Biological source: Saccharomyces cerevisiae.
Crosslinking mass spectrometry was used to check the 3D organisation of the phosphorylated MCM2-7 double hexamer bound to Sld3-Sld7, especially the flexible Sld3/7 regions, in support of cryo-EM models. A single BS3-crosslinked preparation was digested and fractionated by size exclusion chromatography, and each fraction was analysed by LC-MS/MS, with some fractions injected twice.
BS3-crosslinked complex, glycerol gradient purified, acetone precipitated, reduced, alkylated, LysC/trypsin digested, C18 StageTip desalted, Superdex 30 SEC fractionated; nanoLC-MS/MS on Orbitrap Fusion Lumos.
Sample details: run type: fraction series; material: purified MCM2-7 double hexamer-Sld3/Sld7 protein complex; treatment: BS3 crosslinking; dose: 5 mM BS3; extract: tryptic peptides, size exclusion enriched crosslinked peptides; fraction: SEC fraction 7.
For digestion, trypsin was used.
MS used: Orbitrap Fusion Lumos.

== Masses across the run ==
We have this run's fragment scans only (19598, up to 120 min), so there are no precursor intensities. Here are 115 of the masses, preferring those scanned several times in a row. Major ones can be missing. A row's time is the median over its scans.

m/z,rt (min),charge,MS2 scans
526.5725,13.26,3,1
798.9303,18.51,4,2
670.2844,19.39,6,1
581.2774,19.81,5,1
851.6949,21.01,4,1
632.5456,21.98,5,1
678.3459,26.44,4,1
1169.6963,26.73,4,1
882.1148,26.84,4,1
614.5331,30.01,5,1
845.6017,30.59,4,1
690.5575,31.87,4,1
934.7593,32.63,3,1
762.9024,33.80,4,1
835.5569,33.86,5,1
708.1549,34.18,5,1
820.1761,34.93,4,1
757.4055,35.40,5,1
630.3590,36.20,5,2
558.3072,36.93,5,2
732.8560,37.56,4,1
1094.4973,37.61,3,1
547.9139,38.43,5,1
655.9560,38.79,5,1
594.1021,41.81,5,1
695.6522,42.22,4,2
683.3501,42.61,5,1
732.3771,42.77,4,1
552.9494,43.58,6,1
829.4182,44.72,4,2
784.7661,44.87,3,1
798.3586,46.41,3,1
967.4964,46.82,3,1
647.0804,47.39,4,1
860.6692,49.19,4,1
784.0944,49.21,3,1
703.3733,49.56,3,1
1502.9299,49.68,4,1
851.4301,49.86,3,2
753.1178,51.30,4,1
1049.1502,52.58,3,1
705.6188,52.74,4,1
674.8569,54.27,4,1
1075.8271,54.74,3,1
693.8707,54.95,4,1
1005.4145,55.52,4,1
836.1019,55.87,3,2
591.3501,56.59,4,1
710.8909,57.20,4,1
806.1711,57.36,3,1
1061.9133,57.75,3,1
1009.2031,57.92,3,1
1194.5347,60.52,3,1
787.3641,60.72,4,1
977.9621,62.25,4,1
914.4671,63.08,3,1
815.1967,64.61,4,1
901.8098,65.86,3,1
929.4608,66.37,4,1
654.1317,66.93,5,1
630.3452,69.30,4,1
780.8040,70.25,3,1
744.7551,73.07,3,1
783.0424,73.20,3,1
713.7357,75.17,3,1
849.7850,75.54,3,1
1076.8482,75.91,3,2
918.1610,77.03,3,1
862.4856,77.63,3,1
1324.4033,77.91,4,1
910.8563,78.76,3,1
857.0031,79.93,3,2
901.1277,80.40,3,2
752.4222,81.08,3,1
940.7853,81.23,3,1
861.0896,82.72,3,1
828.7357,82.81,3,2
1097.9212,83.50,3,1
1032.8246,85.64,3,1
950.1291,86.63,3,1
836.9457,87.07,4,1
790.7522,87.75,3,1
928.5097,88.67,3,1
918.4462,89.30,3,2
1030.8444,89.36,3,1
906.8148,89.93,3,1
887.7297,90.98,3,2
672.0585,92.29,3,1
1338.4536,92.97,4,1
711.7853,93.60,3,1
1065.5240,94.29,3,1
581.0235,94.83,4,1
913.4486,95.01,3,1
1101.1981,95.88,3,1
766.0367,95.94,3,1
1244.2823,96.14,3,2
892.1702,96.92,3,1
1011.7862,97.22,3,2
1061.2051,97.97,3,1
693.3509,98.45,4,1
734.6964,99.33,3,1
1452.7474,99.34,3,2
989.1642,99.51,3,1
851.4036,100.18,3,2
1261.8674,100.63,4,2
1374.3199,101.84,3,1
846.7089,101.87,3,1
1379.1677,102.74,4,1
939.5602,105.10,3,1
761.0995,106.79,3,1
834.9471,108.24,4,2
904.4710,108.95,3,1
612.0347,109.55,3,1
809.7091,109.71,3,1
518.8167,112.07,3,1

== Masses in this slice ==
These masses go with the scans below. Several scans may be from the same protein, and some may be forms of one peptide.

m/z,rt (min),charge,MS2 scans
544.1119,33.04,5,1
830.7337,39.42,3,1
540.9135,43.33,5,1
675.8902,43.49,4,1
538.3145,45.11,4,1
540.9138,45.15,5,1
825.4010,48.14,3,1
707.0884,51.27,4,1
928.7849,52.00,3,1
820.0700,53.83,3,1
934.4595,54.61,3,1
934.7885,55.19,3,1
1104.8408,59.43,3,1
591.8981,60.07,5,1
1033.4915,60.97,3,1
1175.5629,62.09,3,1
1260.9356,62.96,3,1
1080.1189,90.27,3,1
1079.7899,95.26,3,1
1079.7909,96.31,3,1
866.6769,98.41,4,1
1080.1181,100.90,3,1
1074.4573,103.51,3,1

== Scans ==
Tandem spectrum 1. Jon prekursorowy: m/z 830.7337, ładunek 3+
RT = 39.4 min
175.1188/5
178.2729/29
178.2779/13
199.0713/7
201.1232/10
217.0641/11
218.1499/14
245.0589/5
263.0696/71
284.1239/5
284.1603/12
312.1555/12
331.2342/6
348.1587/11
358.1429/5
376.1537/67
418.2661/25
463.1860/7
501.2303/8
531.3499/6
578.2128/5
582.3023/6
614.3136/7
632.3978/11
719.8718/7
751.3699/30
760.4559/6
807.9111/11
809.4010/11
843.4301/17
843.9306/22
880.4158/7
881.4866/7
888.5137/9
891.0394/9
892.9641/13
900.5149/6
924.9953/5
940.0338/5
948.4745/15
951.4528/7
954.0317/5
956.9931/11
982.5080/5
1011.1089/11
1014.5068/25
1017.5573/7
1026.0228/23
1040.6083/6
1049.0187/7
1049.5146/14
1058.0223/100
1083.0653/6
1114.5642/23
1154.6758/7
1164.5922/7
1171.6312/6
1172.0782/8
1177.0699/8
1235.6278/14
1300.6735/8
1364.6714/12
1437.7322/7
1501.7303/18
Rank 1: M[Oxidation]DISDQVAIHEAM[Oxidation]EQQTISIAK, probability 99%
From: DNA replication licensing factor MCM6 (MCM6, P53091)
Matched peaks: 218.15 (y2 +AK), 331.23 (y3 +I), 418.27 (y4 +S), 531.35 (y5 +I), 632.40 (y6 +T), 760.46 (y7 +Q), 888.51 (y8 +Q), 1017.56 (y9 +E), 1164.59 (y10 +M[Oxidation]), 1235.63 (y11 +A), 1364.67 (y12 +E), 1501.73 (y13 +H), 751.37 (y13^2), 807.91 (y14^2 +I), 843.43 (y15^2 +A), 892.96 (y16^2 +V), 956.99 (y17^2 +Q), 1014.51 (y18^2 +D), 1058.02 (y19^2 +S), 1114.56 (y20^2 +I), 1172.08 (y21^2 +D), 263.07 (b2 +M[Oxidation]D), 376.15 (b3 +I), 463.19 (b4 +S), 578.21 (b5 +D), 201.12 (y2-NH3), 1171.63 (y11-CH4SO), 1300.67 (y12-CH4SO), 1437.73 (y13-CH4SO), 925.00 (y17-CH4SO^2), 948.47 (y17-NH3^2), 982.51 (y18-CH4SO^2), 1026.02 (y19-CH4SO^2), 1049.02 (y19-H2O^2), 1049.51 (y19-NH3^2), 199.07 (b2-CH4SO), 245.06 (b2-H2O), 312.16 (b3-CH4SO), 358.14 (b3-H2O), 348.16 (a3), 809.40 (p-CH4SO^3), 843.93 (y15^2 13C)

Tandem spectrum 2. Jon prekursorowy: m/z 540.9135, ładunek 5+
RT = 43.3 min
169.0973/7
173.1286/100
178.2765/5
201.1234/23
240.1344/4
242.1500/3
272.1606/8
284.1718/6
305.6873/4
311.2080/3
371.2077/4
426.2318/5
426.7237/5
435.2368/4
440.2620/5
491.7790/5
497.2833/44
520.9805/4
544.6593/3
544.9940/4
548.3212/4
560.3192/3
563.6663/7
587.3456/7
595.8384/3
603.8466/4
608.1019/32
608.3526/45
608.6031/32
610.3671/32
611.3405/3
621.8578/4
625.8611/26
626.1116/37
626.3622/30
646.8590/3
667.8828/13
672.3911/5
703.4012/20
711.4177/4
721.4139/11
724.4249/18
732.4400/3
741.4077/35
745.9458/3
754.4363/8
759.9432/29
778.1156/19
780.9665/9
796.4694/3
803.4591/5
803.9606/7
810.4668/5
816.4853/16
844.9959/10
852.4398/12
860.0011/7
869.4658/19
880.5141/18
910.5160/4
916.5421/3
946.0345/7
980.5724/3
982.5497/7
Rank 1: SIAPAVFGHEAVKKGILLQMLGGVHK, probability 99%
From: DNA replication licensing factor MCM6 (MCM6, P53091)
Matched peaks: 284.17 (y2 +HK), 440.26 (y4 +GV), 497.28 (y5 +G), 610.37 (y6 +L), 305.69 (y6^2), 741.41 (y7 +M), 371.21 (y7^2), 869.47 (y8 +Q), 435.24 (y8^2), 982.55 (y9 +L), 491.78 (y9^2), 548.32 (y10^2 +L), 672.39 (y19^3), 721.41 (y20^3 +F), 778.12 (y22^3 +AV), 810.47 (y23^3 +P), 201.12 (b2 +SI), 272.16 (b3 +A), 803.46 (b16^2), 860.00 (b17^2 +L), 916.54 (b18^2 +L), 980.57 (b19^2 +Q), 754.44 (b22^3 +MLG), 852.44 (y8-NH3), 426.72 (y8-NH3^2), 173.13 (a2), 169.10 (internal AP), 240.13 (internal APA), 242.15 (internal LQ), 803.96 (b16^2 13C)

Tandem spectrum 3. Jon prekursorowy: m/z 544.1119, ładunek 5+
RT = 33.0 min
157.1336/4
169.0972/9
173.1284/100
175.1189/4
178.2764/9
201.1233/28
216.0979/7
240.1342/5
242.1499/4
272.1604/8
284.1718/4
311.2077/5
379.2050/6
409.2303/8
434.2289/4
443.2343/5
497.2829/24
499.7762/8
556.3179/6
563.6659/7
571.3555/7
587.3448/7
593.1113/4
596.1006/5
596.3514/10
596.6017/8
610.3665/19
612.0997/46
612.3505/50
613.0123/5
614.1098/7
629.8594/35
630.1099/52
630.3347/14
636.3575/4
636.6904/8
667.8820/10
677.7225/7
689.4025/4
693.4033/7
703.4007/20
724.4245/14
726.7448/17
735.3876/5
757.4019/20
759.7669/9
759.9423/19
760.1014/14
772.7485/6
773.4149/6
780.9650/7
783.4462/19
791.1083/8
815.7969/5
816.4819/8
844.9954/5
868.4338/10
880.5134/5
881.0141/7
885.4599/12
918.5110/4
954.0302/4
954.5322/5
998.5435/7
Compared with scan 2, the neutral mass is about 15.99 Da heavier. Shared peaks include that scan's b2, b3, y2, y5 and y6. Moved by the same mass, divided by the ion's charge: that scan's b22^3 to 759.77, y7 to 757.40, y7^2 to 379.21, y8 to 885.46, y8^2 to 443.23.
Rank 1: SIAPAVFGHEAVKKGILLQM[Oxidation]LGGVHK, probability 99%
From: DNA replication licensing factor MCM6 (MCM6, P53091)
Matched peaks: 284.17 (y2 +HK), 497.28 (y5 +GGV), 610.37 (y6 +L), 757.40 (y7 +M[Oxidation]), 379.21 (y7^2), 885.46 (y8 +Q), 443.23 (y8^2), 998.54 (y9 +L), 499.78 (y9^2), 556.32 (y10^2 +L), 677.72 (y19^3), 726.74 (y20^3 +F), 783.45 (y22^3 +AV), 815.80 (y23^3 +P), 201.12 (b2 +SI), 272.16 (b3 +A), 759.77 (b22^3), 693.40 (y7-CH4SO), 868.43 (y8-NH3), 173.13 (a2), 240.13 (internal APA), 760.10 (b22^3 13C)

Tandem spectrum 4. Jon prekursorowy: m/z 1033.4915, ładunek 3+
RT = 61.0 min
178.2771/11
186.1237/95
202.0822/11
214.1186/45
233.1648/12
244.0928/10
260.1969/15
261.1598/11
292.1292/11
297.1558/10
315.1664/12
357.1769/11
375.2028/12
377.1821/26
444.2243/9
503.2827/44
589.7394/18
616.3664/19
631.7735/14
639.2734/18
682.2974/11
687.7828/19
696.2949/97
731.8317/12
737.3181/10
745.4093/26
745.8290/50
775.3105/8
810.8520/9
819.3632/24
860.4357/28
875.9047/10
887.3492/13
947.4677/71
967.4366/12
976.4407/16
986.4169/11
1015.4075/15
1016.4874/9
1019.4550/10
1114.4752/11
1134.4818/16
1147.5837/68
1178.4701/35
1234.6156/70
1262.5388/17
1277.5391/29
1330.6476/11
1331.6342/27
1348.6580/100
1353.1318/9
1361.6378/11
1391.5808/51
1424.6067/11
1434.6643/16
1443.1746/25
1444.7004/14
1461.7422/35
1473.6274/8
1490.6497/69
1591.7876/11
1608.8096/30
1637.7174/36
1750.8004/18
Rank 1: NVYQDNERDQEVFLNSLSSDEINELK, probability 99%
From: DNA replication licensing factor MCM6 (MCM6, P53091)
Matched peaks: 260.20 (y2 +LK), 503.28 (y4 +NE), 616.37 (y5 +I), 745.41 (y6 +E), 860.44 (y7 +D), 947.47 (y8 +S), 1147.58 (y10 +LS), 1234.62 (y11 +S), 1348.66 (y12 +N), 1461.74 (y13 +L), 1608.81 (y14 +F), 1361.64 (y23^2), 1443.17 (y24^2 +Y), 214.12 (b2 +NV), 377.18 (b3 +Y), 1019.46 (b8), 1134.48 (b9 +D), 1262.54 (b10 +Q), 631.77 (b10^2), 1391.58 (b11 +E), 696.29 (b11^2), 1490.65 (b12 +V), 745.83 (b12^2), 1637.72 (b13 +F), 819.36 (b13^2), 1750.80 (b14 +L), 875.90 (b14^2), 976.44 (b16^2 +NS), 1016.49 (y9-H2O), 1330.65 (y12-H2O), 1331.63 (y12-NH3), 1591.79 (y14-NH3), 1353.13 (y23-NH3^2), 1434.66 (y24-NH3^2), 687.78 (b11-NH3^2), 1473.63 (b12-NH3), 737.32 (b12-NH3^2), 810.85 (b13-NH3^2), 967.44 (b16-H2O^2), 186.12 (a2), 202.08 (internal NS), 233.16 (internal FL-CO), 244.09 (internal QD), 261.16 (internal FL), 292.13 (internal YQ), 297.16 (internal LNS-H2O), 315.17 (internal LNS), 357.18 (internal QEV), 375.20 (internal FLN)

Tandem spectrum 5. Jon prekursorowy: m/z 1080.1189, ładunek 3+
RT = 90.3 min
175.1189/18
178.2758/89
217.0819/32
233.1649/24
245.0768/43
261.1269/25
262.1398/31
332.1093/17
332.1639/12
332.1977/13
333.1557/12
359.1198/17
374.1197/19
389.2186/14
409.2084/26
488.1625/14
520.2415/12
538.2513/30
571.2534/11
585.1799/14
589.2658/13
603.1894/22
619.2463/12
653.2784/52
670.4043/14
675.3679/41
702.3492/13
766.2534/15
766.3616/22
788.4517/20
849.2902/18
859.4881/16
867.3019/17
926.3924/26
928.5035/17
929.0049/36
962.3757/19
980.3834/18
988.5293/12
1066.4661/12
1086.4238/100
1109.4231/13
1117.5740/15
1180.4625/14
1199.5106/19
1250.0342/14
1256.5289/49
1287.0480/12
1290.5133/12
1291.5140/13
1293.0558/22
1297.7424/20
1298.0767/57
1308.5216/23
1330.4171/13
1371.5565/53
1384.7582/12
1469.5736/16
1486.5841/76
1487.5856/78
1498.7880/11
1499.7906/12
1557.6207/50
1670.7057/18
Rank 1: DEEGGDYTIEAGALM[Oxidation]LADN[Deamidated]GIC[Carbamidomethyl]C[Carbamidomethyl]IDEFDK, probability 99%
From: DNA replication licensing factor MCM6 (MCM6, P53091)
Matched peaks: 262.14 (y2 +DK), 409.21 (y3 +F), 538.25 (y4 +E), 653.28 (y5 +D), 766.36 (y6 +I), 926.39 (y7 +C[Carbamidomethyl]), 1086.42 (y8 +C[Carbamidomethyl]), 1199.51 (y9 +I), 1256.53 (y10 +G), 1371.56 (y11 +N[Deamidated]), 1486.58 (y12 +D), 1557.62 (y13 +A), 1670.71 (y14 +L), 245.08 (b2 +DE), 374.12 (b3 +E), 488.16 (b5 +GG), 603.19 (b6 +D), 766.25 (b7 +Y), 867.30 (b8 +T), 980.38 (b9 +I), 1109.42 (b10 +E), 1180.46 (b11 +A), 1308.52 (b13 +GA), 520.24 (y4-H2O), 585.18 (b6-H2O), 849.29 (b8-H2O), 962.38 (b9-H2O), 1290.51 (b13-H2O), 217.08 (a2), 261.13 (internal LM[Oxidation]), 332.16 (internal ALM[Oxidation]), 359.12 (internal EGGD), 1291.51 (b13-H2O 13C), 1487.59 (y12 13C)

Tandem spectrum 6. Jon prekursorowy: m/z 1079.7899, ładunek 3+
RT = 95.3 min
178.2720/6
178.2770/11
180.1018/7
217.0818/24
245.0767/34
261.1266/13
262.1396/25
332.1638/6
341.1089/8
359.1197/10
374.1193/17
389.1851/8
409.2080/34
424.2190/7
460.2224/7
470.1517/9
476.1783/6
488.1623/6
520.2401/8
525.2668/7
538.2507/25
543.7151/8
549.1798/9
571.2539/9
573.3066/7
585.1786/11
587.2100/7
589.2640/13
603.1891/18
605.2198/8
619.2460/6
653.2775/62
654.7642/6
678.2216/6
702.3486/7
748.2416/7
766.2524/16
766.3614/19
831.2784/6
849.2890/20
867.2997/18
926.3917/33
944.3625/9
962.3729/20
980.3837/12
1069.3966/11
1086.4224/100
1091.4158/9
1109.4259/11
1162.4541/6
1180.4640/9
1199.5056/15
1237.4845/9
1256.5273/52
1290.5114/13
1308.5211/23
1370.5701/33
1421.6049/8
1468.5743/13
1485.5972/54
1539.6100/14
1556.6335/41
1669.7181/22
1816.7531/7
Relative to scan 5, the neutral mass is about 0.99 Da lighter. Shared peaks include scan 5's y3, y4, y5, y6, y7, y8, y9 and y10. Moved by the same mass: scan 5's y11 to 1370.57, y12 to 1485.60, y13 to 1556.63, y14 to 1669.72.
Rank 1: DEEGGDYTIEAGALM[Oxidation]LADNGIC[Carbamidomethyl]C[Carbamidomethyl]IDEFDK, probability 99%
From: DNA replication licensing factor MCM6 (MCM6, P53091)
Matched peaks: 262.14 (y2 +DK), 409.21 (y3 +F), 538.25 (y4 +E), 653.28 (y5 +D), 766.36 (y6 +I), 926.39 (y7 +C[Carbamidomethyl]), 1086.42 (y8 +C[Carbamidomethyl]), 543.72 (y8^2), 1199.51 (y9 +I), 1256.53 (y10 +G), 1370.57 (y11 +N), 1485.60 (y12 +D), 1556.63 (y13 +A), 1669.72 (y14 +L), 1816.75 (y15 +M[Oxidation]), 245.08 (b2 +DE), 374.12 (b3 +E), 488.16 (b5 +GG), 603.19 (b6 +D), 766.25 (b7 +Y), 867.30 (b8 +T), 980.38 (b9 +I), 1109.43 (b10 +E), 1180.46 (b11 +A), 1237.48 (b12 +G), 1308.52 (b13 +A), 1421.60 (b14 +L), 520.24 (y4-H2O), 1069.40 (y8-NH3), 1468.57 (y12-NH3), 1539.61 (y13-NH3), 470.15 (b5-H2O), 585.18 (b6-H2O), 748.24 (b7-H2O), 849.29 (b8-H2O), 962.37 (b9-H2O), 1091.42 (b10-H2O), 1162.45 (b11-H2O), 1290.51 (b13-H2O), 217.08 (a2), 261.13 (internal LM[Oxidation]), 332.16 (internal ALM[Oxidation]), 359.12 (internal EGGD), 389.19 (internal GALM[Oxidation]), 549.18 (internal C[Carbamidomethyl]C[Carbamidomethyl]ID)

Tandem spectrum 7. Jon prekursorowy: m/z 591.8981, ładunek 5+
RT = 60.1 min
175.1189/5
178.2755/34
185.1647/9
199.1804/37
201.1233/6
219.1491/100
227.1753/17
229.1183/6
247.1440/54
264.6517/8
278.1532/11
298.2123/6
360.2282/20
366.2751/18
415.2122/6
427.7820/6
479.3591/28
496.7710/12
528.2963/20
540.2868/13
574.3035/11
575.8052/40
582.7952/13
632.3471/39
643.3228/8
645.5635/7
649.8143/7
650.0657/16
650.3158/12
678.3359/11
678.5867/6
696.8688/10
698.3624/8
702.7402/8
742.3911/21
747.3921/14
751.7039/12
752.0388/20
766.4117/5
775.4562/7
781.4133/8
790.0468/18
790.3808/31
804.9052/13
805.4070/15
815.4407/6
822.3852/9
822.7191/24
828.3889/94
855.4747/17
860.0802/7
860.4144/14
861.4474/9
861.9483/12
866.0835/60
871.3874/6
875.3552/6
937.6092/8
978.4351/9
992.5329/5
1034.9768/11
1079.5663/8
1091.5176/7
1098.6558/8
Rank 1: FVILDDC[Carbamidomethyl]NEKIDTELASHIVDLHMK, probability 99%
From: DNA replication licensing factor MCM6 (MCM6, P53091)
Matched peaks: 278.15 (y2 +MK), 415.21 (y3 +H), 528.30 (y4 +L), 264.65 (y4^2), 643.32 (y5 +D), 742.39 (y6 +V), 855.47 (y7 +I), 992.53 (y8 +H), 496.77 (y8^2), 1079.57 (y9 +S), 540.29 (y9^2), 575.81 (y10^2 +A), 632.35 (y11^2 +L), 696.87 (y12^2 +E), 747.39 (y13^2 +T), 804.91 (y14^2 +D), 861.45 (y15^2 +I), 698.36 (y18^3 +NEK), 751.70 (y19^3 +C[Carbamidomethyl]), 790.05 (y20^3 +D), 828.39 (y21^3 +D), 866.08 (y22^3 +L), 247.14 (b2 +FV), 360.23 (b3 +I), 219.15 (a2), 199.18 (internal IL-CO), 201.12 (internal LD-CO), 227.18 (internal IL), 229.12 (internal LD), 752.04 (y19^3 13C), 790.38 (y20^3 13C), 805.41 (y14^2 13C), 861.95 (y15^2 13C)

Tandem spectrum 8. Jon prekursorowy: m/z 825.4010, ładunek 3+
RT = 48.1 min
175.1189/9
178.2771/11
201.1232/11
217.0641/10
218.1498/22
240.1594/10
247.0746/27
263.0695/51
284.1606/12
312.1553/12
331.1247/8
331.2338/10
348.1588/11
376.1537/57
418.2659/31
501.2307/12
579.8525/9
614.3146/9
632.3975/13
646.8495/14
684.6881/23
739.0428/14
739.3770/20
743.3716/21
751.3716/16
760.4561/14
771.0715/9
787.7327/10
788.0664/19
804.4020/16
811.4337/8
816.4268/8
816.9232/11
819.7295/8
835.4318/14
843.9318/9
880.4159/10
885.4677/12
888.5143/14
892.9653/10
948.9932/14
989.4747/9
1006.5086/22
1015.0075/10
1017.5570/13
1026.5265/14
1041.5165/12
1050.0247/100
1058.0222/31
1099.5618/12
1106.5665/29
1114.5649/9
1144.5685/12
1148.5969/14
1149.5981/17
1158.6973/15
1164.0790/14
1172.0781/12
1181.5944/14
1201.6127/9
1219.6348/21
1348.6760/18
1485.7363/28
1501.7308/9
Compared with scan 1, this peptide measures about 16.00 Da lighter. Recurring here: scan 1's b3, y2, y3, y4, y6, y7, y8 and y9. Moved by the same mass, divided by the ion's charge: that scan's y10 to 1148.60, y11 to 1219.63, y12 to 1348.68, y13 to 1485.74, y13^2 to 743.37.
Rank 1: M[Oxidation]DISDQVAIHEAMEQQTISIAK, probability 99%
From: DNA replication licensing factor MCM6 (MCM6, P53091)
Matched peaks: 218.15 (y2 +AK), 331.23 (y3 +I), 418.27 (y4 +S), 632.40 (y6 +TI), 760.46 (y7 +Q), 888.51 (y8 +Q), 1017.56 (y9 +E), 1148.60 (y10 +M), 1219.63 (y11 +A), 1348.68 (y12 +E), 1485.74 (y13 +H), 743.37 (y13^2), 835.43 (y15^2 +AI), 948.99 (y17^2 +QV), 1006.51 (y18^2 +D), 1050.02 (y19^2 +S), 1106.57 (y20^2 +I), 1164.08 (y21^2 +D), 263.07 (b2 +M[Oxidation]D), 376.15 (b3 +I), 201.12 (y2-NH3), 1041.52 (y19-NH3^2), 312.16 (b3-CH4SO), 348.16 (a3), 819.73 (p-NH3^3), 331.12 (internal SDQ), 1149.60 (y10 13C)

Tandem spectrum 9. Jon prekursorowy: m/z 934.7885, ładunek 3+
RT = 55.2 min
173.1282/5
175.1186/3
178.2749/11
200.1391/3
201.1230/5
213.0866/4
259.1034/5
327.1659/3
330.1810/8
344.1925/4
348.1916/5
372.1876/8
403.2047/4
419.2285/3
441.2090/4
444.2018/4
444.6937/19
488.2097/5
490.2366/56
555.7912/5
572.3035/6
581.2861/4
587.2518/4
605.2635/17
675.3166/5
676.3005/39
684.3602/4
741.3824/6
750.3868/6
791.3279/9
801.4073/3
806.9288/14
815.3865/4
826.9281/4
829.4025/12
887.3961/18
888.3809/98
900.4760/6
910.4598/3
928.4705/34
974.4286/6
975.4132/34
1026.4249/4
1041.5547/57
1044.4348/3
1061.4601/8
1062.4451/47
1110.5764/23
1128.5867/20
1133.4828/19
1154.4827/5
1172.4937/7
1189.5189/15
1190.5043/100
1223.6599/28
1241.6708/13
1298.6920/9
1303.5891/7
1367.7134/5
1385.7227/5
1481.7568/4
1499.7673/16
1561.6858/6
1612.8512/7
Rank 1: ISFLAC[Carbamidomethyl]HVISIGSNIGASSPDAN[Deamidated]SNNR, probability 98%
From: DNA replication licensing factor MCM6 (MCM6, P53091)
Matched peaks: 175.12 (y1 +R), 403.20 (y3 +NN), 490.24 (y4 +S), 605.26 (y5 +N[Deamidated]), 676.30 (y6 +A), 791.33 (y7 +D), 888.38 (y8 +P), 444.69 (y8^2), 975.41 (y9 +S), 488.21 (y9^2), 1062.45 (y10 +S), 1133.48 (y11 +A), 1190.50 (y12 +G), 1303.59 (y13 +I), 1561.69 (y16 +GSN), 201.12 (b2 +IS), 348.19 (b3 +F), 829.40 (b7), 928.47 (b8 +V), 1041.55 (b9 +I), 1128.59 (b10 +S), 1241.67 (b11 +I), 1298.69 (b12 +G), 1385.72 (b13 +S), 1499.77 (b14 +N), 750.39 (b14^2), 1612.85 (b15 +I), 806.93 (b15^2), 587.25 (y5-H2O), 1044.43 (y10-H2O), 1172.49 (y12-H2O), 330.18 (b3-H2O), 910.46 (b8-H2O), 1110.58 (b10-H2O), 555.79 (b10-H2O^2), 1223.66 (b11-H2O), 1367.71 (b13-H2O), 684.36 (b13-H2O^2), 1481.76 (b14-H2O), 741.38 (b14-H2O^2), 826.93 (b16-NH3^2), 173.13 (a2), 801.41 (a7), 900.48 (a8), 213.09 (internal PD), 259.10 (internal GSN), 372.19 (internal IGSN), 419.23 (internal SFLA)

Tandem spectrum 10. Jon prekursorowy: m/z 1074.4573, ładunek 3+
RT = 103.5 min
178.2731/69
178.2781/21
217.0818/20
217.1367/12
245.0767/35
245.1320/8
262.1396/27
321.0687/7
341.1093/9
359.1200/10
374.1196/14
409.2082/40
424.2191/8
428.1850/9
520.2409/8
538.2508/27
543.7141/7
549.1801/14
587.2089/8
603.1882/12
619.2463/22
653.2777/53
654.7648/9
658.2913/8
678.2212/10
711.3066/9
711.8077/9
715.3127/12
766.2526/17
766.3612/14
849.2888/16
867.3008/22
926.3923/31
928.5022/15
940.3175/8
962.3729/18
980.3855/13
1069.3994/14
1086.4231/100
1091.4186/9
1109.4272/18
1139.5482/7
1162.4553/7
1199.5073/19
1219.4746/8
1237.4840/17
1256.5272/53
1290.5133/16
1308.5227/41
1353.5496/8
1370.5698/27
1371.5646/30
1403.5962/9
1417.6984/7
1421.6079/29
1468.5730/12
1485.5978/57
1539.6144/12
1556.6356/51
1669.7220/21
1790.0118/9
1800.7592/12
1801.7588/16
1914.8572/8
Relative to scan 6, the neutral mass is about 16.00 Da lighter. Shared peaks include scan 6's y8, y8^2, y9, y10, y11, y12, y13 and y14. Moved by the same mass: that scan's y15 to 1800.76.
Rank 1: DEEGGDYTIEAGALMLADNGIC[Carbamidomethyl]C[Carbamidomethyl]IDEFDK, probability 99%
From: DNA replication licensing factor MCM6 (MCM6, P53091)
Matched peaks: 262.14 (y2 +DK), 409.21 (y3 +F), 538.25 (y4 +E), 653.28 (y5 +D), 766.36 (y6 +I), 926.39 (y7 +C[Carbamidomethyl]), 1086.42 (y8 +C[Carbamidomethyl]), 543.71 (y8^2), 1199.51 (y9 +I), 1256.53 (y10 +G), 1370.57 (y11 +N), 1485.60 (y12 +D), 1556.64 (y13 +A), 1669.72 (y14 +L), 1800.76 (y15 +M), 245.08 (b2 +DE), 374.12 (b3 +E), 603.19 (b6 +GGD), 766.25 (b7 +Y), 867.30 (b8 +T), 980.39 (b9 +I), 1109.43 (b10 +E), 1237.48 (b12 +AG), 1308.52 (b13 +A), 1421.61 (b14 +L), 520.24 (y4-H2O), 1069.40 (y8-NH3), 1353.55 (y11-NH3), 1468.57 (y12-NH3), 1539.61 (y13-NH3), 849.29 (b8-H2O), 962.37 (b9-H2O), 1091.42 (b10-H2O), 1162.46 (b11-H2O), 1219.47 (b12-H2O), 1290.51 (b13-H2O), 1403.60 (b14-H2O), 217.08 (a2), 217.14 (internal LM-CO), 245.13 (internal LM), 321.07 (internal C[Carbamidomethyl]C[Carbamidomethyl]), 359.12 (internal EGGD), 549.18 (internal C[Carbamidomethyl]C[Carbamidomethyl]ID), 1371.56 (y11 13C), 1801.76 (y15 13C)

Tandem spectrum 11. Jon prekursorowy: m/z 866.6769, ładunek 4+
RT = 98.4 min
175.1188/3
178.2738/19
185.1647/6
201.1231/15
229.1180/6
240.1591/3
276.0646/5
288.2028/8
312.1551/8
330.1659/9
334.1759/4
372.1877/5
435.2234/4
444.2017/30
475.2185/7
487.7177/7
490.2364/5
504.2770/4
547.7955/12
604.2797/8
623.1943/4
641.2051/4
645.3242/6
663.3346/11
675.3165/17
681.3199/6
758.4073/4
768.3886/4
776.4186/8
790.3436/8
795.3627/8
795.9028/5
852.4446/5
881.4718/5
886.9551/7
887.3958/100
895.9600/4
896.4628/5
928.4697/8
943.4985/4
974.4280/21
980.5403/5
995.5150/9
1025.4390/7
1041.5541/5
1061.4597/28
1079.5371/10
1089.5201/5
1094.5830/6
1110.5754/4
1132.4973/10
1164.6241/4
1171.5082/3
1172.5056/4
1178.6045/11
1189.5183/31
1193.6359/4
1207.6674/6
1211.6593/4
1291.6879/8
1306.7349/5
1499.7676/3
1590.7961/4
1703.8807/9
Rank 1: DLTYK[Acetyl]ISFLAC[Carbamidomethyl]HVISIGSNIGASSPDANSNNR, probability 90%
From: DNA replication licensing factor MCM6 (MCM6, P53091)
Matched peaks: 175.12 (y1 +R), 490.24 (y4 +SNN), 604.28 (y5 +N), 675.32 (y6 +A), 790.34 (y7 +D), 887.40 (y8 +P), 444.20 (y8^2), 974.43 (y9 +S), 487.72 (y9^2), 1061.46 (y10 +S), 1132.50 (y11 +A), 1189.52 (y12 +G), 229.12 (b2 +DL), 330.17 (b3 +T), 663.33 (b5 +YK[Acetyl]), 776.42 (b6 +I), 1590.80 (b13), 795.90 (b13^2), 1703.88 (b14 +I), 852.44 (b14^2), 895.96 (b15^2 +S), 1171.51 (y12-H2O), 312.16 (b3-H2O), 475.22 (b4-H2O), 645.32 (b5-H2O), 758.41 (b6-H2O), 886.96 (b15-H2O^2), 943.50 (b16-H2O^2), 201.12 (a2), 334.18 (internal YK[Acetyl]), 372.19 (internal IGSN), 435.22 (internal TYK[Acetyl]), 896.46 (b15^2 13C), 1172.51 (y12-H2O 13C)

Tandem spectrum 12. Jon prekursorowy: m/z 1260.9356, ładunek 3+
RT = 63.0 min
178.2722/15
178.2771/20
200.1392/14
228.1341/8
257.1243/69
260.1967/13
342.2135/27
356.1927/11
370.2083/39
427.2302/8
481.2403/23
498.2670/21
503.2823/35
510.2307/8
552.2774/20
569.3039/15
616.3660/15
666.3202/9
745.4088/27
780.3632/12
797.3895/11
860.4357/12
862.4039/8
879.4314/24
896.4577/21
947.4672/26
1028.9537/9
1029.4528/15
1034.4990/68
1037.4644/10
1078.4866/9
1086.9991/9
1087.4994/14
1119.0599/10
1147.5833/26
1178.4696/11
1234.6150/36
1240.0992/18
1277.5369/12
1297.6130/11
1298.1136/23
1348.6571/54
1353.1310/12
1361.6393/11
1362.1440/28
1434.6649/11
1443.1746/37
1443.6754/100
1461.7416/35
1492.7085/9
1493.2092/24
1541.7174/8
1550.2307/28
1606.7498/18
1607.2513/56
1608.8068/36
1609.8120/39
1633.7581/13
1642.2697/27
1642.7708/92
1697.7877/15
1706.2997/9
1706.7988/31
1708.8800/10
Against scan 4, this peptide measures about 682.33 Da heavier. Shared peaks include that scan's y8, y10, y11, y12, y13, y14, y23^2 and y24^2. Shifted by that mass, divided by the ion's charge: scan 4's b2 to 896.46 (b9 here), b11^2 to 1037.46 (b18^2 here), b12^2 to 1087.00 (b19^2 here).
Rank 1: AANLQANNVYQDNERDQEVFLNSLSSDEINELK, probability 99%
From: DNA replication licensing factor MCM6 (MCM6, P53091)
Matched peaks: 260.20 (y2 +LK), 503.28 (y4 +NE), 616.37 (y5 +I), 745.41 (y6 +E), 860.44 (y7 +D), 947.47 (y8 +S), 1034.50 (y9 +S), 1147.58 (y10 +L), 1234.62 (y11 +S), 1348.66 (y12 +N), 1461.74 (y13 +L), 1608.81 (y14 +F), 1240.10 (y21^2), 1297.61 (y22^2 +D), 1361.64 (y23^2 +Q), 1443.17 (y24^2 +Y), 1492.71 (y25^2 +V), 1606.75 (y27^2 +NN), 1642.27 (y28^2 +A), 1706.30 (y29^2 +Q), 257.12 (b3 +AAN), 370.21 (b4 +L), 498.27 (b5 +Q), 569.30 (b6 +A), 797.39 (b8 +NN), 896.46 (b9 +V), 1037.46 (b18^2), 1087.00 (b19^2 +V), 1353.13 (y23-NH3^2), 1434.66 (y24-NH3^2), 1633.76 (y28-NH3^2), 1697.79 (y29-NH3^2), 481.24 (b5-NH3), 552.28 (b6-NH3), 666.32 (b7-NH3), 780.36 (b8-NH3), 879.43 (b9-NH3), 1028.95 (b18-NH3^2), 1078.49 (b19-NH3^2), 342.21 (a4), 200.14 (internal NL-CO), 228.13 (internal NL), 356.19 (internal NLQ), 427.23 (internal ANLQ), 1029.45 (b18-NH3^2 13C), 1087.50 (b19^2 13C), 1298.11 (y22^2 13C), 1362.14 (y23^2 13C), 1443.68 (y24^2 13C), 1493.21 (y25^2 13C), 1607.25 (y27^2 13C), 1609.81 (y14 13C), 1642.77 (y28^2 13C), 1706.80 (y29^2 13C)

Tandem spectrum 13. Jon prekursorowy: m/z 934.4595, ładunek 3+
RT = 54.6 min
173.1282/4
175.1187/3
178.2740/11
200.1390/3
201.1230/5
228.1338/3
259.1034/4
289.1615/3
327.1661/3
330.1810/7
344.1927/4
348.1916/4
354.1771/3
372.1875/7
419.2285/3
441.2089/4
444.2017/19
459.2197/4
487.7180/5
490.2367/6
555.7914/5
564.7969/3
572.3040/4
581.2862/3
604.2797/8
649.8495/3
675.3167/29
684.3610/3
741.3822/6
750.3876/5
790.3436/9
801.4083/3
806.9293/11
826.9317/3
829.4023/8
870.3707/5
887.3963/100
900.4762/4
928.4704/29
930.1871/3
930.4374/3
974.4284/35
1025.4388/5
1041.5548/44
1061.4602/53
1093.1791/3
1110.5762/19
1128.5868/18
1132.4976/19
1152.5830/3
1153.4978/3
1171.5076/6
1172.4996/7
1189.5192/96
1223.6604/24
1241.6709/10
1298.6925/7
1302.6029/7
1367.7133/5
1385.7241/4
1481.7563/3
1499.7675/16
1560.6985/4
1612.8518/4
Compared with scan 9, this peptide measures about 0.99 Da lighter. Shared peaks include scan 9's b12, b13, b14, b14^2, b15, b15^2, y1 and y4. Moved by the same mass, divided by the ion's charge: that scan's y5 to 604.28, y6 to 675.32, y7 to 790.34, y8 to 887.40, y8^2 to 444.20.
Rank 1: ISFLAC[Carbamidomethyl]HVISIGSNIGASSPDANSNNR, probability 99%
From: DNA replication licensing factor MCM6 (MCM6, P53091)
Matched peaks: 175.12 (y1 +R), 289.16 (y2 +N), 490.24 (y4 +SN), 604.28 (y5 +N), 675.32 (y6 +A), 790.34 (y7 +D), 887.40 (y8 +P), 444.20 (y8^2), 974.43 (y9 +S), 487.72 (y9^2), 1061.46 (y10 +S), 1132.50 (y11 +A), 1189.52 (y12 +G), 1302.60 (y13 +I), 1560.70 (y16 +GSN), 201.12 (b2 +IS), 348.19 (b3 +F), 829.40 (b7), 928.47 (b8 +V), 1041.55 (b9 +I), 1128.59 (b10 +S), 564.80 (b10^2), 1241.67 (b11 +I), 1298.69 (b12 +G), 649.85 (b12^2), 1385.72 (b13 +S), 1499.77 (b14 +N), 750.39 (b14^2), 1612.85 (b15 +I), 806.93 (b15^2), 870.37 (y8-NH3), 1171.51 (y12-H2O), 1172.50 (y12-NH3), 330.18 (b3-H2O), 1110.58 (b10-H2O), 555.79 (b10-H2O^2), 1223.66 (b11-H2O), 1367.71 (b13-H2O), 684.36 (b13-H2O^2), 1481.76 (b14-H2O), 741.38 (b14-H2O^2), 826.93 (b16-NH3^2), 173.13 (a2), 801.41 (a7), 900.48 (a8), 200.14 (internal NI-CO), 228.13 (internal NI), 259.10 (internal GSN), 372.19 (internal IGSN), 419.23 (internal SFLA)

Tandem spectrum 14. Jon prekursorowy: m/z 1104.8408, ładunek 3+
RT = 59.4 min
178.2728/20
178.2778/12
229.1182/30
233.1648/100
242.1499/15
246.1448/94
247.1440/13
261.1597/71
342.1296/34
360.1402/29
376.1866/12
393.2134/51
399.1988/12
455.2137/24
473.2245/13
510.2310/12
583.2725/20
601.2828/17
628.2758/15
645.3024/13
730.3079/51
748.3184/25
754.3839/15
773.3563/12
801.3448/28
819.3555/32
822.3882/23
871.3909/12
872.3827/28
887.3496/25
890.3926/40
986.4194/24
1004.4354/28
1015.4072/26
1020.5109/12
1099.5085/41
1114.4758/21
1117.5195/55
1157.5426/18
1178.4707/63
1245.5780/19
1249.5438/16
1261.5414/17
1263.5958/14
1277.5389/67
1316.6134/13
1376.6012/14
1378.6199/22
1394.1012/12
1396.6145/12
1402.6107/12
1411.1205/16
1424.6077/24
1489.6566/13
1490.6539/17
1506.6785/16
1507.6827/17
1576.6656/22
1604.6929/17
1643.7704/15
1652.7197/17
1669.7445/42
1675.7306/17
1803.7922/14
Rank 1: ETELQM[Oxidation]AANLQANNVYQDNERDQEVFLN, probability 99%
From: DNA replication licensing factor MCM6 (MCM6, P53091)
Matched peaks: 246.14 (y2 +LN), 393.21 (y3 +F), 1020.51 (y8), 1263.60 (y10 +NE), 1378.62 (y11 +D), 1506.68 (y12 +Q), 1669.74 (y13 +Y), 360.14 (b3 +ETE), 473.22 (b4 +L), 601.28 (b5 +Q), 748.32 (b6 +M[Oxidation]), 819.36 (b7 +A), 890.39 (b8 +A), 1004.44 (b9 +N), 1117.52 (b10 +L), 1245.58 (b11 +Q), 1316.61 (b12 +A), 1643.77 (b15 +NNV), 1411.12 (b24^2), 229.12 (y2-NH3), 376.19 (y3-NH3), 1489.66 (y12-NH3), 1652.72 (y13-NH3), 342.13 (b3-H2O), 455.21 (b4-H2O), 583.27 (b5-H2O), 730.31 (b6-H2O), 801.34 (b7-H2O), 872.38 (b8-H2O), 986.42 (b9-H2O), 1099.51 (b10-H2O), 1402.61 (b24-NH3^2), 233.16 (internal FL-CO), 242.15 (internal LQ), 247.14 (internal VF), 261.16 (internal FL), 399.20 (internal ANNV), 1490.65 (y12-NH3 13C), 1507.68 (y12 13C)

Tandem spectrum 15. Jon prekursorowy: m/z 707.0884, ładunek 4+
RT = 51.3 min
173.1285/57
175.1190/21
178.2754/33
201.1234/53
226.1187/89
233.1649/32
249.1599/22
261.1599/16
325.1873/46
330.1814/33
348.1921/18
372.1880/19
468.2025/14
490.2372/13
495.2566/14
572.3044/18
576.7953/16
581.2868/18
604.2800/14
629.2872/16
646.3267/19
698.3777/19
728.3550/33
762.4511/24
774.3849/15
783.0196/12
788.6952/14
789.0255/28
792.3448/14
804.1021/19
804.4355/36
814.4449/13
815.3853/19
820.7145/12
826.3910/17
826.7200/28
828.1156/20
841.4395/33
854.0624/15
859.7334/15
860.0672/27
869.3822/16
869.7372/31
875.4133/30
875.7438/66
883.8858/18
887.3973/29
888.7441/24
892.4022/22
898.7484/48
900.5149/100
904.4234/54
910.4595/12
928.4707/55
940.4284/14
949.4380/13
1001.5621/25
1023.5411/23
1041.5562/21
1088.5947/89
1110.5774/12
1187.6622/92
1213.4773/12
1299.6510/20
Rank 1: ISFLAC[Carbamidomethyl]HVISIGSNIGASSPDANSNNR with an aluminium ion in place of three protons (+23.958 Da); the site is not settled, probability 40%
From: DNA replication licensing factor MCM6 (MCM6, P53091), if the peptide is right
Matched peaks: 175.12 (y1 +R), 490.24 (y4 +SNN), 604.28 (y5 +N), 1213.48 (y12), 949.44 (y19^2), 789.03 (y23^3), 826.72 (y24^3 +L), 875.74 (y25^3 +F), 201.12 (b2 +IS), 348.19 (b3 +F), 928.47 (b8), 1041.56 (b9 +I), 883.89 (y18-H2O^2), 940.43 (y19-H2O^2), 330.18 (b3-H2O), 910.46 (b8-H2O), 1023.54 (b9-H2O), 1110.58 (b10-H2O), 173.13 (a2), 372.19 (internal IGSN), 468.20 (internal AC[Carbamidomethyl]HV)

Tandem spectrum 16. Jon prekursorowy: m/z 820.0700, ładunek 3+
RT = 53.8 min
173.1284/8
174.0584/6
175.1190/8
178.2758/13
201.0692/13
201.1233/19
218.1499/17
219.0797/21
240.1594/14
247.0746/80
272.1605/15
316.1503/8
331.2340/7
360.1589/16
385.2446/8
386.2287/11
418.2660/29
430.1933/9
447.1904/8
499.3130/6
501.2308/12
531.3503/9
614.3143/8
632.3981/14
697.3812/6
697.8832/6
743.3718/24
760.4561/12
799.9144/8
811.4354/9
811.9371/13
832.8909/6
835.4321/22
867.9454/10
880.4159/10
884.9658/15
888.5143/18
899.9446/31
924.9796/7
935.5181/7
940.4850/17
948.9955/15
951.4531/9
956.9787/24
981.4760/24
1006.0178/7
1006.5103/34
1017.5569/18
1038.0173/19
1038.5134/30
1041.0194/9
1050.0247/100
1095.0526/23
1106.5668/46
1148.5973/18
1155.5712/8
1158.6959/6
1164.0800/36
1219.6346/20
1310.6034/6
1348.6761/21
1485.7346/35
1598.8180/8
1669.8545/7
Compared with scan 8, the neutral mass is about 15.99 Da lighter. Shared peaks include scan 8's y13, y13^2, y15^2, y17^2, y18^2, y19^2, y20^2 and y21^2. Shifted by that mass: that scan's b2 to 247.07, b3 to 360.16.
Rank 1: MDISDQVAIHEAMEQQTISIAK, probability 99%
From: DNA replication licensing factor MCM6 (MCM6, P53091)
Matched peaks: 218.15 (y2 +AK), 331.23 (y3 +I), 418.27 (y4 +S), 531.35 (y5 +I), 632.40 (y6 +T), 760.46 (y7 +Q), 888.51 (y8 +Q), 1017.56 (y9 +E), 1148.60 (y10 +M), 1219.63 (y11 +A), 1348.68 (y12 +E), 1485.73 (y13 +H), 743.37 (y13^2), 1598.82 (y14 +I), 799.91 (y14^2), 1669.85 (y15 +A), 835.43 (y15^2), 884.97 (y16^2 +V), 949.00 (y17^2 +Q), 1006.51 (y18^2 +D), 1050.02 (y19^2 +S), 1106.57 (y20^2 +I), 1164.08 (y21^2 +D), 247.07 (b2 +MD), 360.16 (b3 +I), 447.19 (b4 +S), 1310.60 (b12), 201.12 (y2-NH3), 940.49 (y17-NH3^2), 1041.02 (y19-H2O^2), 1155.57 (y21-NH3^2), 219.08 (a2), 272.16 (internal SIA), 316.15 (internal DIS), 385.24 (internal ISIA), 430.19 (internal SDQV)

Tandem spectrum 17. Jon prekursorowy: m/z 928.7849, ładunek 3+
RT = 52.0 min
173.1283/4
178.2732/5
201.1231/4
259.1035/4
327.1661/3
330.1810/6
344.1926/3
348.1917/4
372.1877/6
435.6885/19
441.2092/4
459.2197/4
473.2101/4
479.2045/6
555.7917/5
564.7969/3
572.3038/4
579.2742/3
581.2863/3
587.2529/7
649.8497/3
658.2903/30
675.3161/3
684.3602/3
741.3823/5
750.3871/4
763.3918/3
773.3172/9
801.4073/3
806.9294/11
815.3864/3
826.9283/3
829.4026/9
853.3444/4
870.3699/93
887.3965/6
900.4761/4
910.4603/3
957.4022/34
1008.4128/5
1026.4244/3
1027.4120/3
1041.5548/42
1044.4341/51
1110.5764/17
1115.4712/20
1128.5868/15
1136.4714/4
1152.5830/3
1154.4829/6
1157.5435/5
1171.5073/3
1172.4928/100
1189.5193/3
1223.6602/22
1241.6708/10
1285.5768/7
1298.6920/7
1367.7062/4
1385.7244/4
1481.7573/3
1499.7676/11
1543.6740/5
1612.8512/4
Rank 1: no reliable match

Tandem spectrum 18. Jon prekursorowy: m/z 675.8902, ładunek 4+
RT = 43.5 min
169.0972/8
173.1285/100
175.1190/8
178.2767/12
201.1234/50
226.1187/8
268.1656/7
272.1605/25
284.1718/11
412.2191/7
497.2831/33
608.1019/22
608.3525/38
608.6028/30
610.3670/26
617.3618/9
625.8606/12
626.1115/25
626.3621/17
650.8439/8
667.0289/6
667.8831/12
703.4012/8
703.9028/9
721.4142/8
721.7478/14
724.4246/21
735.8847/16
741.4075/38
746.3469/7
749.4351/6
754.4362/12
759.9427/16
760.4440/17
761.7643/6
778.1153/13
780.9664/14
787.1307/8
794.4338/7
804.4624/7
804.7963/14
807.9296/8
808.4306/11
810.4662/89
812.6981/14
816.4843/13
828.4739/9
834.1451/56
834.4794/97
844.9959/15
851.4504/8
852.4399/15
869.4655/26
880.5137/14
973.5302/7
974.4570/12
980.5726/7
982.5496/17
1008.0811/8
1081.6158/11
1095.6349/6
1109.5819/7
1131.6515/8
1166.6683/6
The same neutral mass as scan 2, at another charge and at about the same time. Recurring here: scan 2's y5, y6, y7, y8, y9, y20^3, y22^3 and y23^3.
Rank 1: SIAPAVFGHEAVKKGILLQMLGGVHK, probability 99%
From: DNA replication licensing factor MCM6 (MCM6, P53091)
Matched peaks: 284.17 (y2 +HK), 497.28 (y5 +GGV), 610.37 (y6 +L), 741.41 (y7 +M), 869.47 (y8 +Q), 982.55 (y9 +L), 1095.63 (y10 +L), 1008.08 (y19^2), 1081.62 (y20^2 +F), 721.41 (y20^3), 1166.67 (y22^2 +AV), 778.12 (y22^3), 810.47 (y23^3 +P), 608.10 (y23^4), 834.15 (y24^3 +A), 625.86 (y24^4), 201.12 (b2 +SI), 272.16 (b3 +A), 980.57 (b19^2), 754.44 (b22^3 +MLG), 852.44 (y8-NH3), 173.13 (a2), 169.10 (internal AP), 268.17 (internal PAV), 608.35 (y23^4 13C), 608.60 (y23^4 13C2), 626.11 (y24^4 13C), 626.36 (y24^4 13C2), 721.75 (y20^3 13C), 834.48 (y24^3 13C)

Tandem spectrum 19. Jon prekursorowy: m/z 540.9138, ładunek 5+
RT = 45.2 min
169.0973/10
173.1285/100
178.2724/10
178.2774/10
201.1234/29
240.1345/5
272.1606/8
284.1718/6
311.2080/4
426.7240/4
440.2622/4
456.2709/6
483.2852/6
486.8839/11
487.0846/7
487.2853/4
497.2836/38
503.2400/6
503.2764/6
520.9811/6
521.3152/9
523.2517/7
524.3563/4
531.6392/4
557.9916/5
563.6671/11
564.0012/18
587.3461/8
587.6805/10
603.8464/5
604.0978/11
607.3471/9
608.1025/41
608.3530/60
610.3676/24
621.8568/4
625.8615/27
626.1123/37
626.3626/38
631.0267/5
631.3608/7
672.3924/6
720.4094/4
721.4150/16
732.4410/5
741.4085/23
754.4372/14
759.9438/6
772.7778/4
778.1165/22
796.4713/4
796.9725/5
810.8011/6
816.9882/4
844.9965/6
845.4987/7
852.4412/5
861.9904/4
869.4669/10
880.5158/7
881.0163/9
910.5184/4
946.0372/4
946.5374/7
Same neutral mass as scan 18, at another charge, but 2 min later. Shared peaks include that scan's b22^3, y2, y5, y6, y7, y8, y20^3 and y22^3.
Rank 1: SIAPAVFGHEAVKKGILLQMLGGVHK, probability 90%
From: DNA replication licensing factor MCM6 (MCM6, P53091)
Matched peaks: 284.17 (y2 +HK), 440.26 (y4 +GV), 497.28 (y5 +G), 610.37 (y6 +L), 741.41 (y7 +M), 869.47 (y8 +Q), 672.39 (y19^3), 721.42 (y20^3 +F), 778.12 (y22^3 +AV), 201.12 (b2 +SI), 272.16 (b3 +A), 754.44 (b22^3), 852.44 (y8-NH3), 426.72 (y8-NH3^2), 173.13 (a2), 240.13 (internal APA)

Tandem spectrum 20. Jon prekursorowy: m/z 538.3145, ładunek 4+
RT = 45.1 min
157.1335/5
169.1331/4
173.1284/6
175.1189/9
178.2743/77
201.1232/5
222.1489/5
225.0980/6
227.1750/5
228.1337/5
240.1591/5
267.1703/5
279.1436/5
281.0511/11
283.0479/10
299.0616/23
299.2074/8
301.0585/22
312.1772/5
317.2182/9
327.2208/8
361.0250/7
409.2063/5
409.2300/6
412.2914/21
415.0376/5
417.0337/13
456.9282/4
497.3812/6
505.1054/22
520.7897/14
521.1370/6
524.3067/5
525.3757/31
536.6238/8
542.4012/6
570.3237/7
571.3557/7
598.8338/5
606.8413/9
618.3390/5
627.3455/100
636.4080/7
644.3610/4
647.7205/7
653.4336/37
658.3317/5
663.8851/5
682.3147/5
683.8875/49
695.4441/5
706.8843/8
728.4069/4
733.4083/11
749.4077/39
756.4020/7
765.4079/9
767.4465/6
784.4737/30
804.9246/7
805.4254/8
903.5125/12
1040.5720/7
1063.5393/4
Rank 1: KGILLQMLGGVHK[Acetyl]STVEGIK, probability 90%
From: DNA replication licensing factor MCM6 (MCM6, P53091)
Matched peaks: 317.22 (y3 +GIK), 733.41 (y7), 903.51 (y8 +K[Acetyl]), 1040.57 (y9 +H), 520.79 (y9^2), 570.32 (y10^2 +V), 598.83 (y11^2 +G), 627.35 (y12^2 +G), 683.89 (y13^2 +L), 749.41 (y14^2 +M), 299.21 (b3 +KGI), 412.29 (b4 +L), 525.38 (b5 +L), 653.43 (b6 +Q), 327.22 (b6^2), 784.47 (b7 +M), 618.34 (y12-H2O^2), 804.92 (y15-NH3^2), 636.41 (b6-NH3), 767.45 (b7-NH3), 497.38 (a5), 173.13 (internal TV-CO), 201.12 (internal TV), 227.18 (internal IL), 228.13 (internal LGG), 805.43 (y15-NH3^2 13C)

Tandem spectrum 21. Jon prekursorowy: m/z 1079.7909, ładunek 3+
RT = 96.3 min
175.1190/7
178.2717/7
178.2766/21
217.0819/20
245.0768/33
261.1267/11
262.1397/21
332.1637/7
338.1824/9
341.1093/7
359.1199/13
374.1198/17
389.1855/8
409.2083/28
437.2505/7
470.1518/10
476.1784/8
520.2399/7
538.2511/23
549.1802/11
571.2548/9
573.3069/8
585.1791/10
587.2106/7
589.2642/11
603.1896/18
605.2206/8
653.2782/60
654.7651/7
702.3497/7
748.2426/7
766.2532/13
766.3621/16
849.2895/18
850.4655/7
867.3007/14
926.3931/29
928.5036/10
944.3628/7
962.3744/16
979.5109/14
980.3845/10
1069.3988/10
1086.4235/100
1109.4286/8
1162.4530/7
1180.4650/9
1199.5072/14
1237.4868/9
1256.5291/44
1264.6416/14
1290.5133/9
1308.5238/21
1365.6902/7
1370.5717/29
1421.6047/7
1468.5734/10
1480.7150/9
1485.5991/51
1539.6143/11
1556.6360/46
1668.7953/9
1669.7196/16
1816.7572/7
The same precursor as scan 6. The peaks in common include scan 6's y8, y9, y10, y11, y12, y13, y14 and y15.
Rank 1: DEEGGDYTIEAGALM[Oxidation]LADNGIC[Carbamidomethyl]C[Carbamidomethyl]IDEFDK, probability 99%
From: DNA replication licensing factor MCM6 (MCM6, P53091)
Matched peaks: 262.14 (y2 +DK), 409.21 (y3 +F), 538.25 (y4 +E), 653.28 (y5 +D), 766.36 (y6 +I), 926.39 (y7 +C[Carbamidomethyl]), 1086.42 (y8 +C[Carbamidomethyl]), 1199.51 (y9 +I), 1256.53 (y10 +G), 1370.57 (y11 +N), 1485.60 (y12 +D), 1556.64 (y13 +A), 1669.72 (y14 +L), 1816.76 (y15 +M[Oxidation]), 245.08 (b2 +DE), 374.12 (b3 +E), 603.19 (b6 +GGD), 766.25 (b7 +Y), 867.30 (b8 +T), 980.38 (b9 +I), 1109.43 (b10 +E), 1180.47 (b11 +A), 1237.49 (b12 +G), 1308.52 (b13 +A), 1421.60 (b14 +L), 520.24 (y4-H2O), 1069.40 (y8-NH3), 1468.57 (y12-NH3), 1539.61 (y13-NH3), 470.15 (b5-H2O), 585.18 (b6-H2O), 748.24 (b7-H2O), 849.29 (b8-H2O), 962.37 (b9-H2O), 1162.45 (b11-H2O), 1290.51 (b13-H2O), 217.08 (a2), 261.13 (internal LM[Oxidation]), 332.16 (internal ALM[Oxidation]), 359.12 (internal EGGD), 389.19 (internal GALM[Oxidation]), 549.18 (internal C[Carbamidomethyl]C[Carbamidomethyl]ID)

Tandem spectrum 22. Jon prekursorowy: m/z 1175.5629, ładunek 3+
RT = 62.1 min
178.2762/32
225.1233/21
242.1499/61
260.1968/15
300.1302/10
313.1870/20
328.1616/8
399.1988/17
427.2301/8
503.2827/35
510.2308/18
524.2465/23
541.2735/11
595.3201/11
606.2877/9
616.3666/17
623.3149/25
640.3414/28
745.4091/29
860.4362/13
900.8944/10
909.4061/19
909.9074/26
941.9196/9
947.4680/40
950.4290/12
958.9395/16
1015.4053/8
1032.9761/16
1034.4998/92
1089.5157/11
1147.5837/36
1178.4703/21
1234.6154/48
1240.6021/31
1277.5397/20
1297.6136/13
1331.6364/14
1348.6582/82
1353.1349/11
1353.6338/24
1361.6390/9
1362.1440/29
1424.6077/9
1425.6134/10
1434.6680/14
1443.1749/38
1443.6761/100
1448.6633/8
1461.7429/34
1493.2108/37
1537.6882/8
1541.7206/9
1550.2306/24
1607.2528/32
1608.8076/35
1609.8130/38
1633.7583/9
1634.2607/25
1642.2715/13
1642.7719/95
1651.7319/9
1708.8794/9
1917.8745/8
Compared with scan 12, the neutral mass is about 256.12 Da lighter. Recurring here: scan 12's y11, y12, y13, y14, y22^2, y23^2, y24^2 and y28^2. Shifted by that mass, divided by the ion's charge: scan 12's b5 to 242.15 (b2 here), b6 to 313.19 (b3 here), b8 to 541.27 (b5 here), b9 to 640.34 (b6 here), b18^2 to 909.41 (b15^2 here).
Rank 1: LQANNVYQDNERDQEVFLNSLSSDEINELK, probability 99%
From: DNA replication licensing factor MCM6 (MCM6, P53091)
Matched peaks: 260.20 (y2 +LK), 503.28 (y4 +NE), 616.37 (y5 +I), 745.41 (y6 +E), 860.44 (y7 +D), 947.47 (y8 +S), 1034.50 (y9 +S), 1147.58 (y10 +L), 1234.62 (y11 +S), 1348.66 (y12 +N), 1461.74 (y13 +L), 1608.81 (y14 +F), 1297.61 (y22^2), 1361.64 (y23^2 +Q), 1443.17 (y24^2 +Y), 1642.27 (y28^2), 242.15 (b2 +LQ), 313.19 (b3 +A), 427.23 (b4 +N), 541.27 (b5 +N), 640.34 (b6 +V), 909.41 (b15^2), 958.94 (b16^2 +V), 1331.64 (y12-NH3), 1353.13 (y23-NH3^2), 1434.67 (y24-NH3^2), 1633.76 (y28-NH3^2), 225.12 (b2-NH3), 524.25 (b5-NH3), 623.31 (b6-NH3), 900.89 (b15-NH3^2), 950.43 (b16-NH3^2), 300.13 (internal ANN), 328.16 (internal NNV), 399.20 (internal ANNV), 909.91 (b15^2 13C), 1353.63 (y23-NH3^2 13C), 1443.68 (y24^2 13C), 1609.81 (y14 13C), 1634.26 (y28-NH3^2 13C)

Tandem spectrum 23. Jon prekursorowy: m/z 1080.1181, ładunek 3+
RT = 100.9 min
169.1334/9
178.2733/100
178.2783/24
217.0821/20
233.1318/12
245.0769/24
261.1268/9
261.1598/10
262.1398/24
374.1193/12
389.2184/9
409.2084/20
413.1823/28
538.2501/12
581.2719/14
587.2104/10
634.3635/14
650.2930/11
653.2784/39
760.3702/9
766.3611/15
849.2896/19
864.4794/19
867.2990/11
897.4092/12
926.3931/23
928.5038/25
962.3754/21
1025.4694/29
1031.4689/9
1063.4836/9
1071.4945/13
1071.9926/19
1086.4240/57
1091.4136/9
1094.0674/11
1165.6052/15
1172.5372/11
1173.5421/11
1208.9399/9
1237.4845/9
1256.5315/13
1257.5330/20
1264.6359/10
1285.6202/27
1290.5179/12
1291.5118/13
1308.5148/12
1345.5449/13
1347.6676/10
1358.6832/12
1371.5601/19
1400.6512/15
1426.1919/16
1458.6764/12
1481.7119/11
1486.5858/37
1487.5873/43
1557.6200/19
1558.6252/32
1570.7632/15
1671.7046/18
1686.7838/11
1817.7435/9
Same precursor as scan 5, but 11 min later. Recurring here: scan 5's y5, y6, y7, y8, y10, y11, y12 and y13.
Rank 1: DEEGGDYTIEAGALM[Oxidation]LADN[Deamidated]GIC[Carbamidomethyl]C[Carbamidomethyl]IDEFDK, probability 98%
From: DNA replication licensing factor MCM6 (MCM6, P53091)
Matched peaks: 262.14 (y2 +DK), 409.21 (y3 +F), 538.25 (y4 +E), 653.28 (y5 +D), 766.36 (y6 +I), 926.39 (y7 +C[Carbamidomethyl]), 1086.42 (y8 +C[Carbamidomethyl]), 1256.53 (y10 +GI), 1371.56 (y11 +N[Deamidated]), 1486.59 (y12 +D), 1557.62 (y13 +A), 1817.74 (y15 +M[Oxidation]L), 245.08 (b2 +DE), 374.12 (b3 +E), 867.30 (b8), 1237.48 (b12), 1308.51 (b13 +A), 849.29 (b8-H2O), 962.38 (b9-H2O), 1091.41 (b10-H2O), 1290.52 (b13-H2O), 217.08 (a2), 1257.53 (y10 13C), 1291.51 (b13-H2O 13C), 1487.59 (y12 13C), 1558.63 (y13 13C)

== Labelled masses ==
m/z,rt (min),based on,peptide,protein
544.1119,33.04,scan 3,SIAPAVFGHEAVKKGILLQM[Oxidation]LGGVHK,MCM6
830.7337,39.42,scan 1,M[Oxidation]DISDQVAIHEAM[Oxidation]EQQTISIAK,MCM6
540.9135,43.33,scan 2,SIAPAVFGHEAVKKGILLQMLGGVHK,MCM6
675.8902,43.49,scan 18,SIAPAVFGHEAVKKGILLQMLGGVHK,MCM6
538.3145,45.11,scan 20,KGILLQMLGGVHK[Acetyl]STVEGIK,MCM6
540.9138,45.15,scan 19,SIAPAVFGHEAVKKGILLQMLGGVHK,MCM6
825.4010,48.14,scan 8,M[Oxidation]DISDQVAIHEAMEQQTISIAK,MCM6
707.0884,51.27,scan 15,"ISFLAC[Carbamidomethyl]HVISIGSNIGASSPDANSNNR, carrying an aluminium ion in place of three protons (+23.958 Da) at an undetermined site (only a guess)","MCM6, if the peptide is right"
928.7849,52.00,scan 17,unassigned,-
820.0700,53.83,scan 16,MDISDQVAIHEAMEQQTISIAK,MCM6
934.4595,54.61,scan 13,ISFLAC[Carbamidomethyl]HVISIGSNIGASSPDANSNNR,MCM6
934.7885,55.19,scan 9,ISFLAC[Carbamidomethyl]HVISIGSNIGASSPDAN[Deamidated]SNNR,MCM6
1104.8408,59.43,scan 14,ETELQM[Oxidation]AANLQANNVYQDNERDQEVFLN,MCM6
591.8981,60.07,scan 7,FVILDDC[Carbamidomethyl]NEKIDTELASHIVDLHMK,MCM6
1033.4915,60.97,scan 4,NVYQDNERDQEVFLNSLSSDEINELK,MCM6
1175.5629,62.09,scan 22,LQANNVYQDNERDQEVFLNSLSSDEINELK,MCM6
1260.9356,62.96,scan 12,AANLQANNVYQDNERDQEVFLNSLSSDEINELK,MCM6
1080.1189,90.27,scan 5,DEEGGDYTIEAGALM[Oxidation]LADN[Deamidated]GIC[Carbamidomethyl]C[Carbamidomethyl]IDEFDK,MCM6
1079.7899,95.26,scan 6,DEEGGDYTIEAGALM[Oxidation]LADNGIC[Carbamidomethyl]C[Carbamidomethyl]IDEFDK,MCM6
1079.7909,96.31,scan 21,DEEGGDYTIEAGALM[Oxidation]LADNGIC[Carbamidomethyl]C[Carbamidomethyl]IDEFDK,MCM6
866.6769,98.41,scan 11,DLTYK[Acetyl]ISFLAC[Carbamidomethyl]HVISIGSNIGASSPDANSNNR,MCM6
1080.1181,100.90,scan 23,DEEGGDYTIEAGALM[Oxidation]LADN[Deamidated]GIC[Carbamidomethyl]C[Carbamidomethyl]IDEFDK,MCM6
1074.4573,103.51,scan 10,DEEGGDYTIEAGALMLADNGIC[Carbamidomethyl]C[Carbamidomethyl]IDEFDK,MCM6

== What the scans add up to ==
- Scans 1, 2, 3, 4, 5, 6, 7, 8, 9, 10, 11, 12, 13, 14, 16, 18, 19, 20, 21, 22 and 23: 11 peptides of DNA replication licensing factor MCM6 (MCM6, P53091). These scans cover residues 447-517, 532-564, 615-665 and 713-737 of its 1017 residues. Scan 15 may belong here too.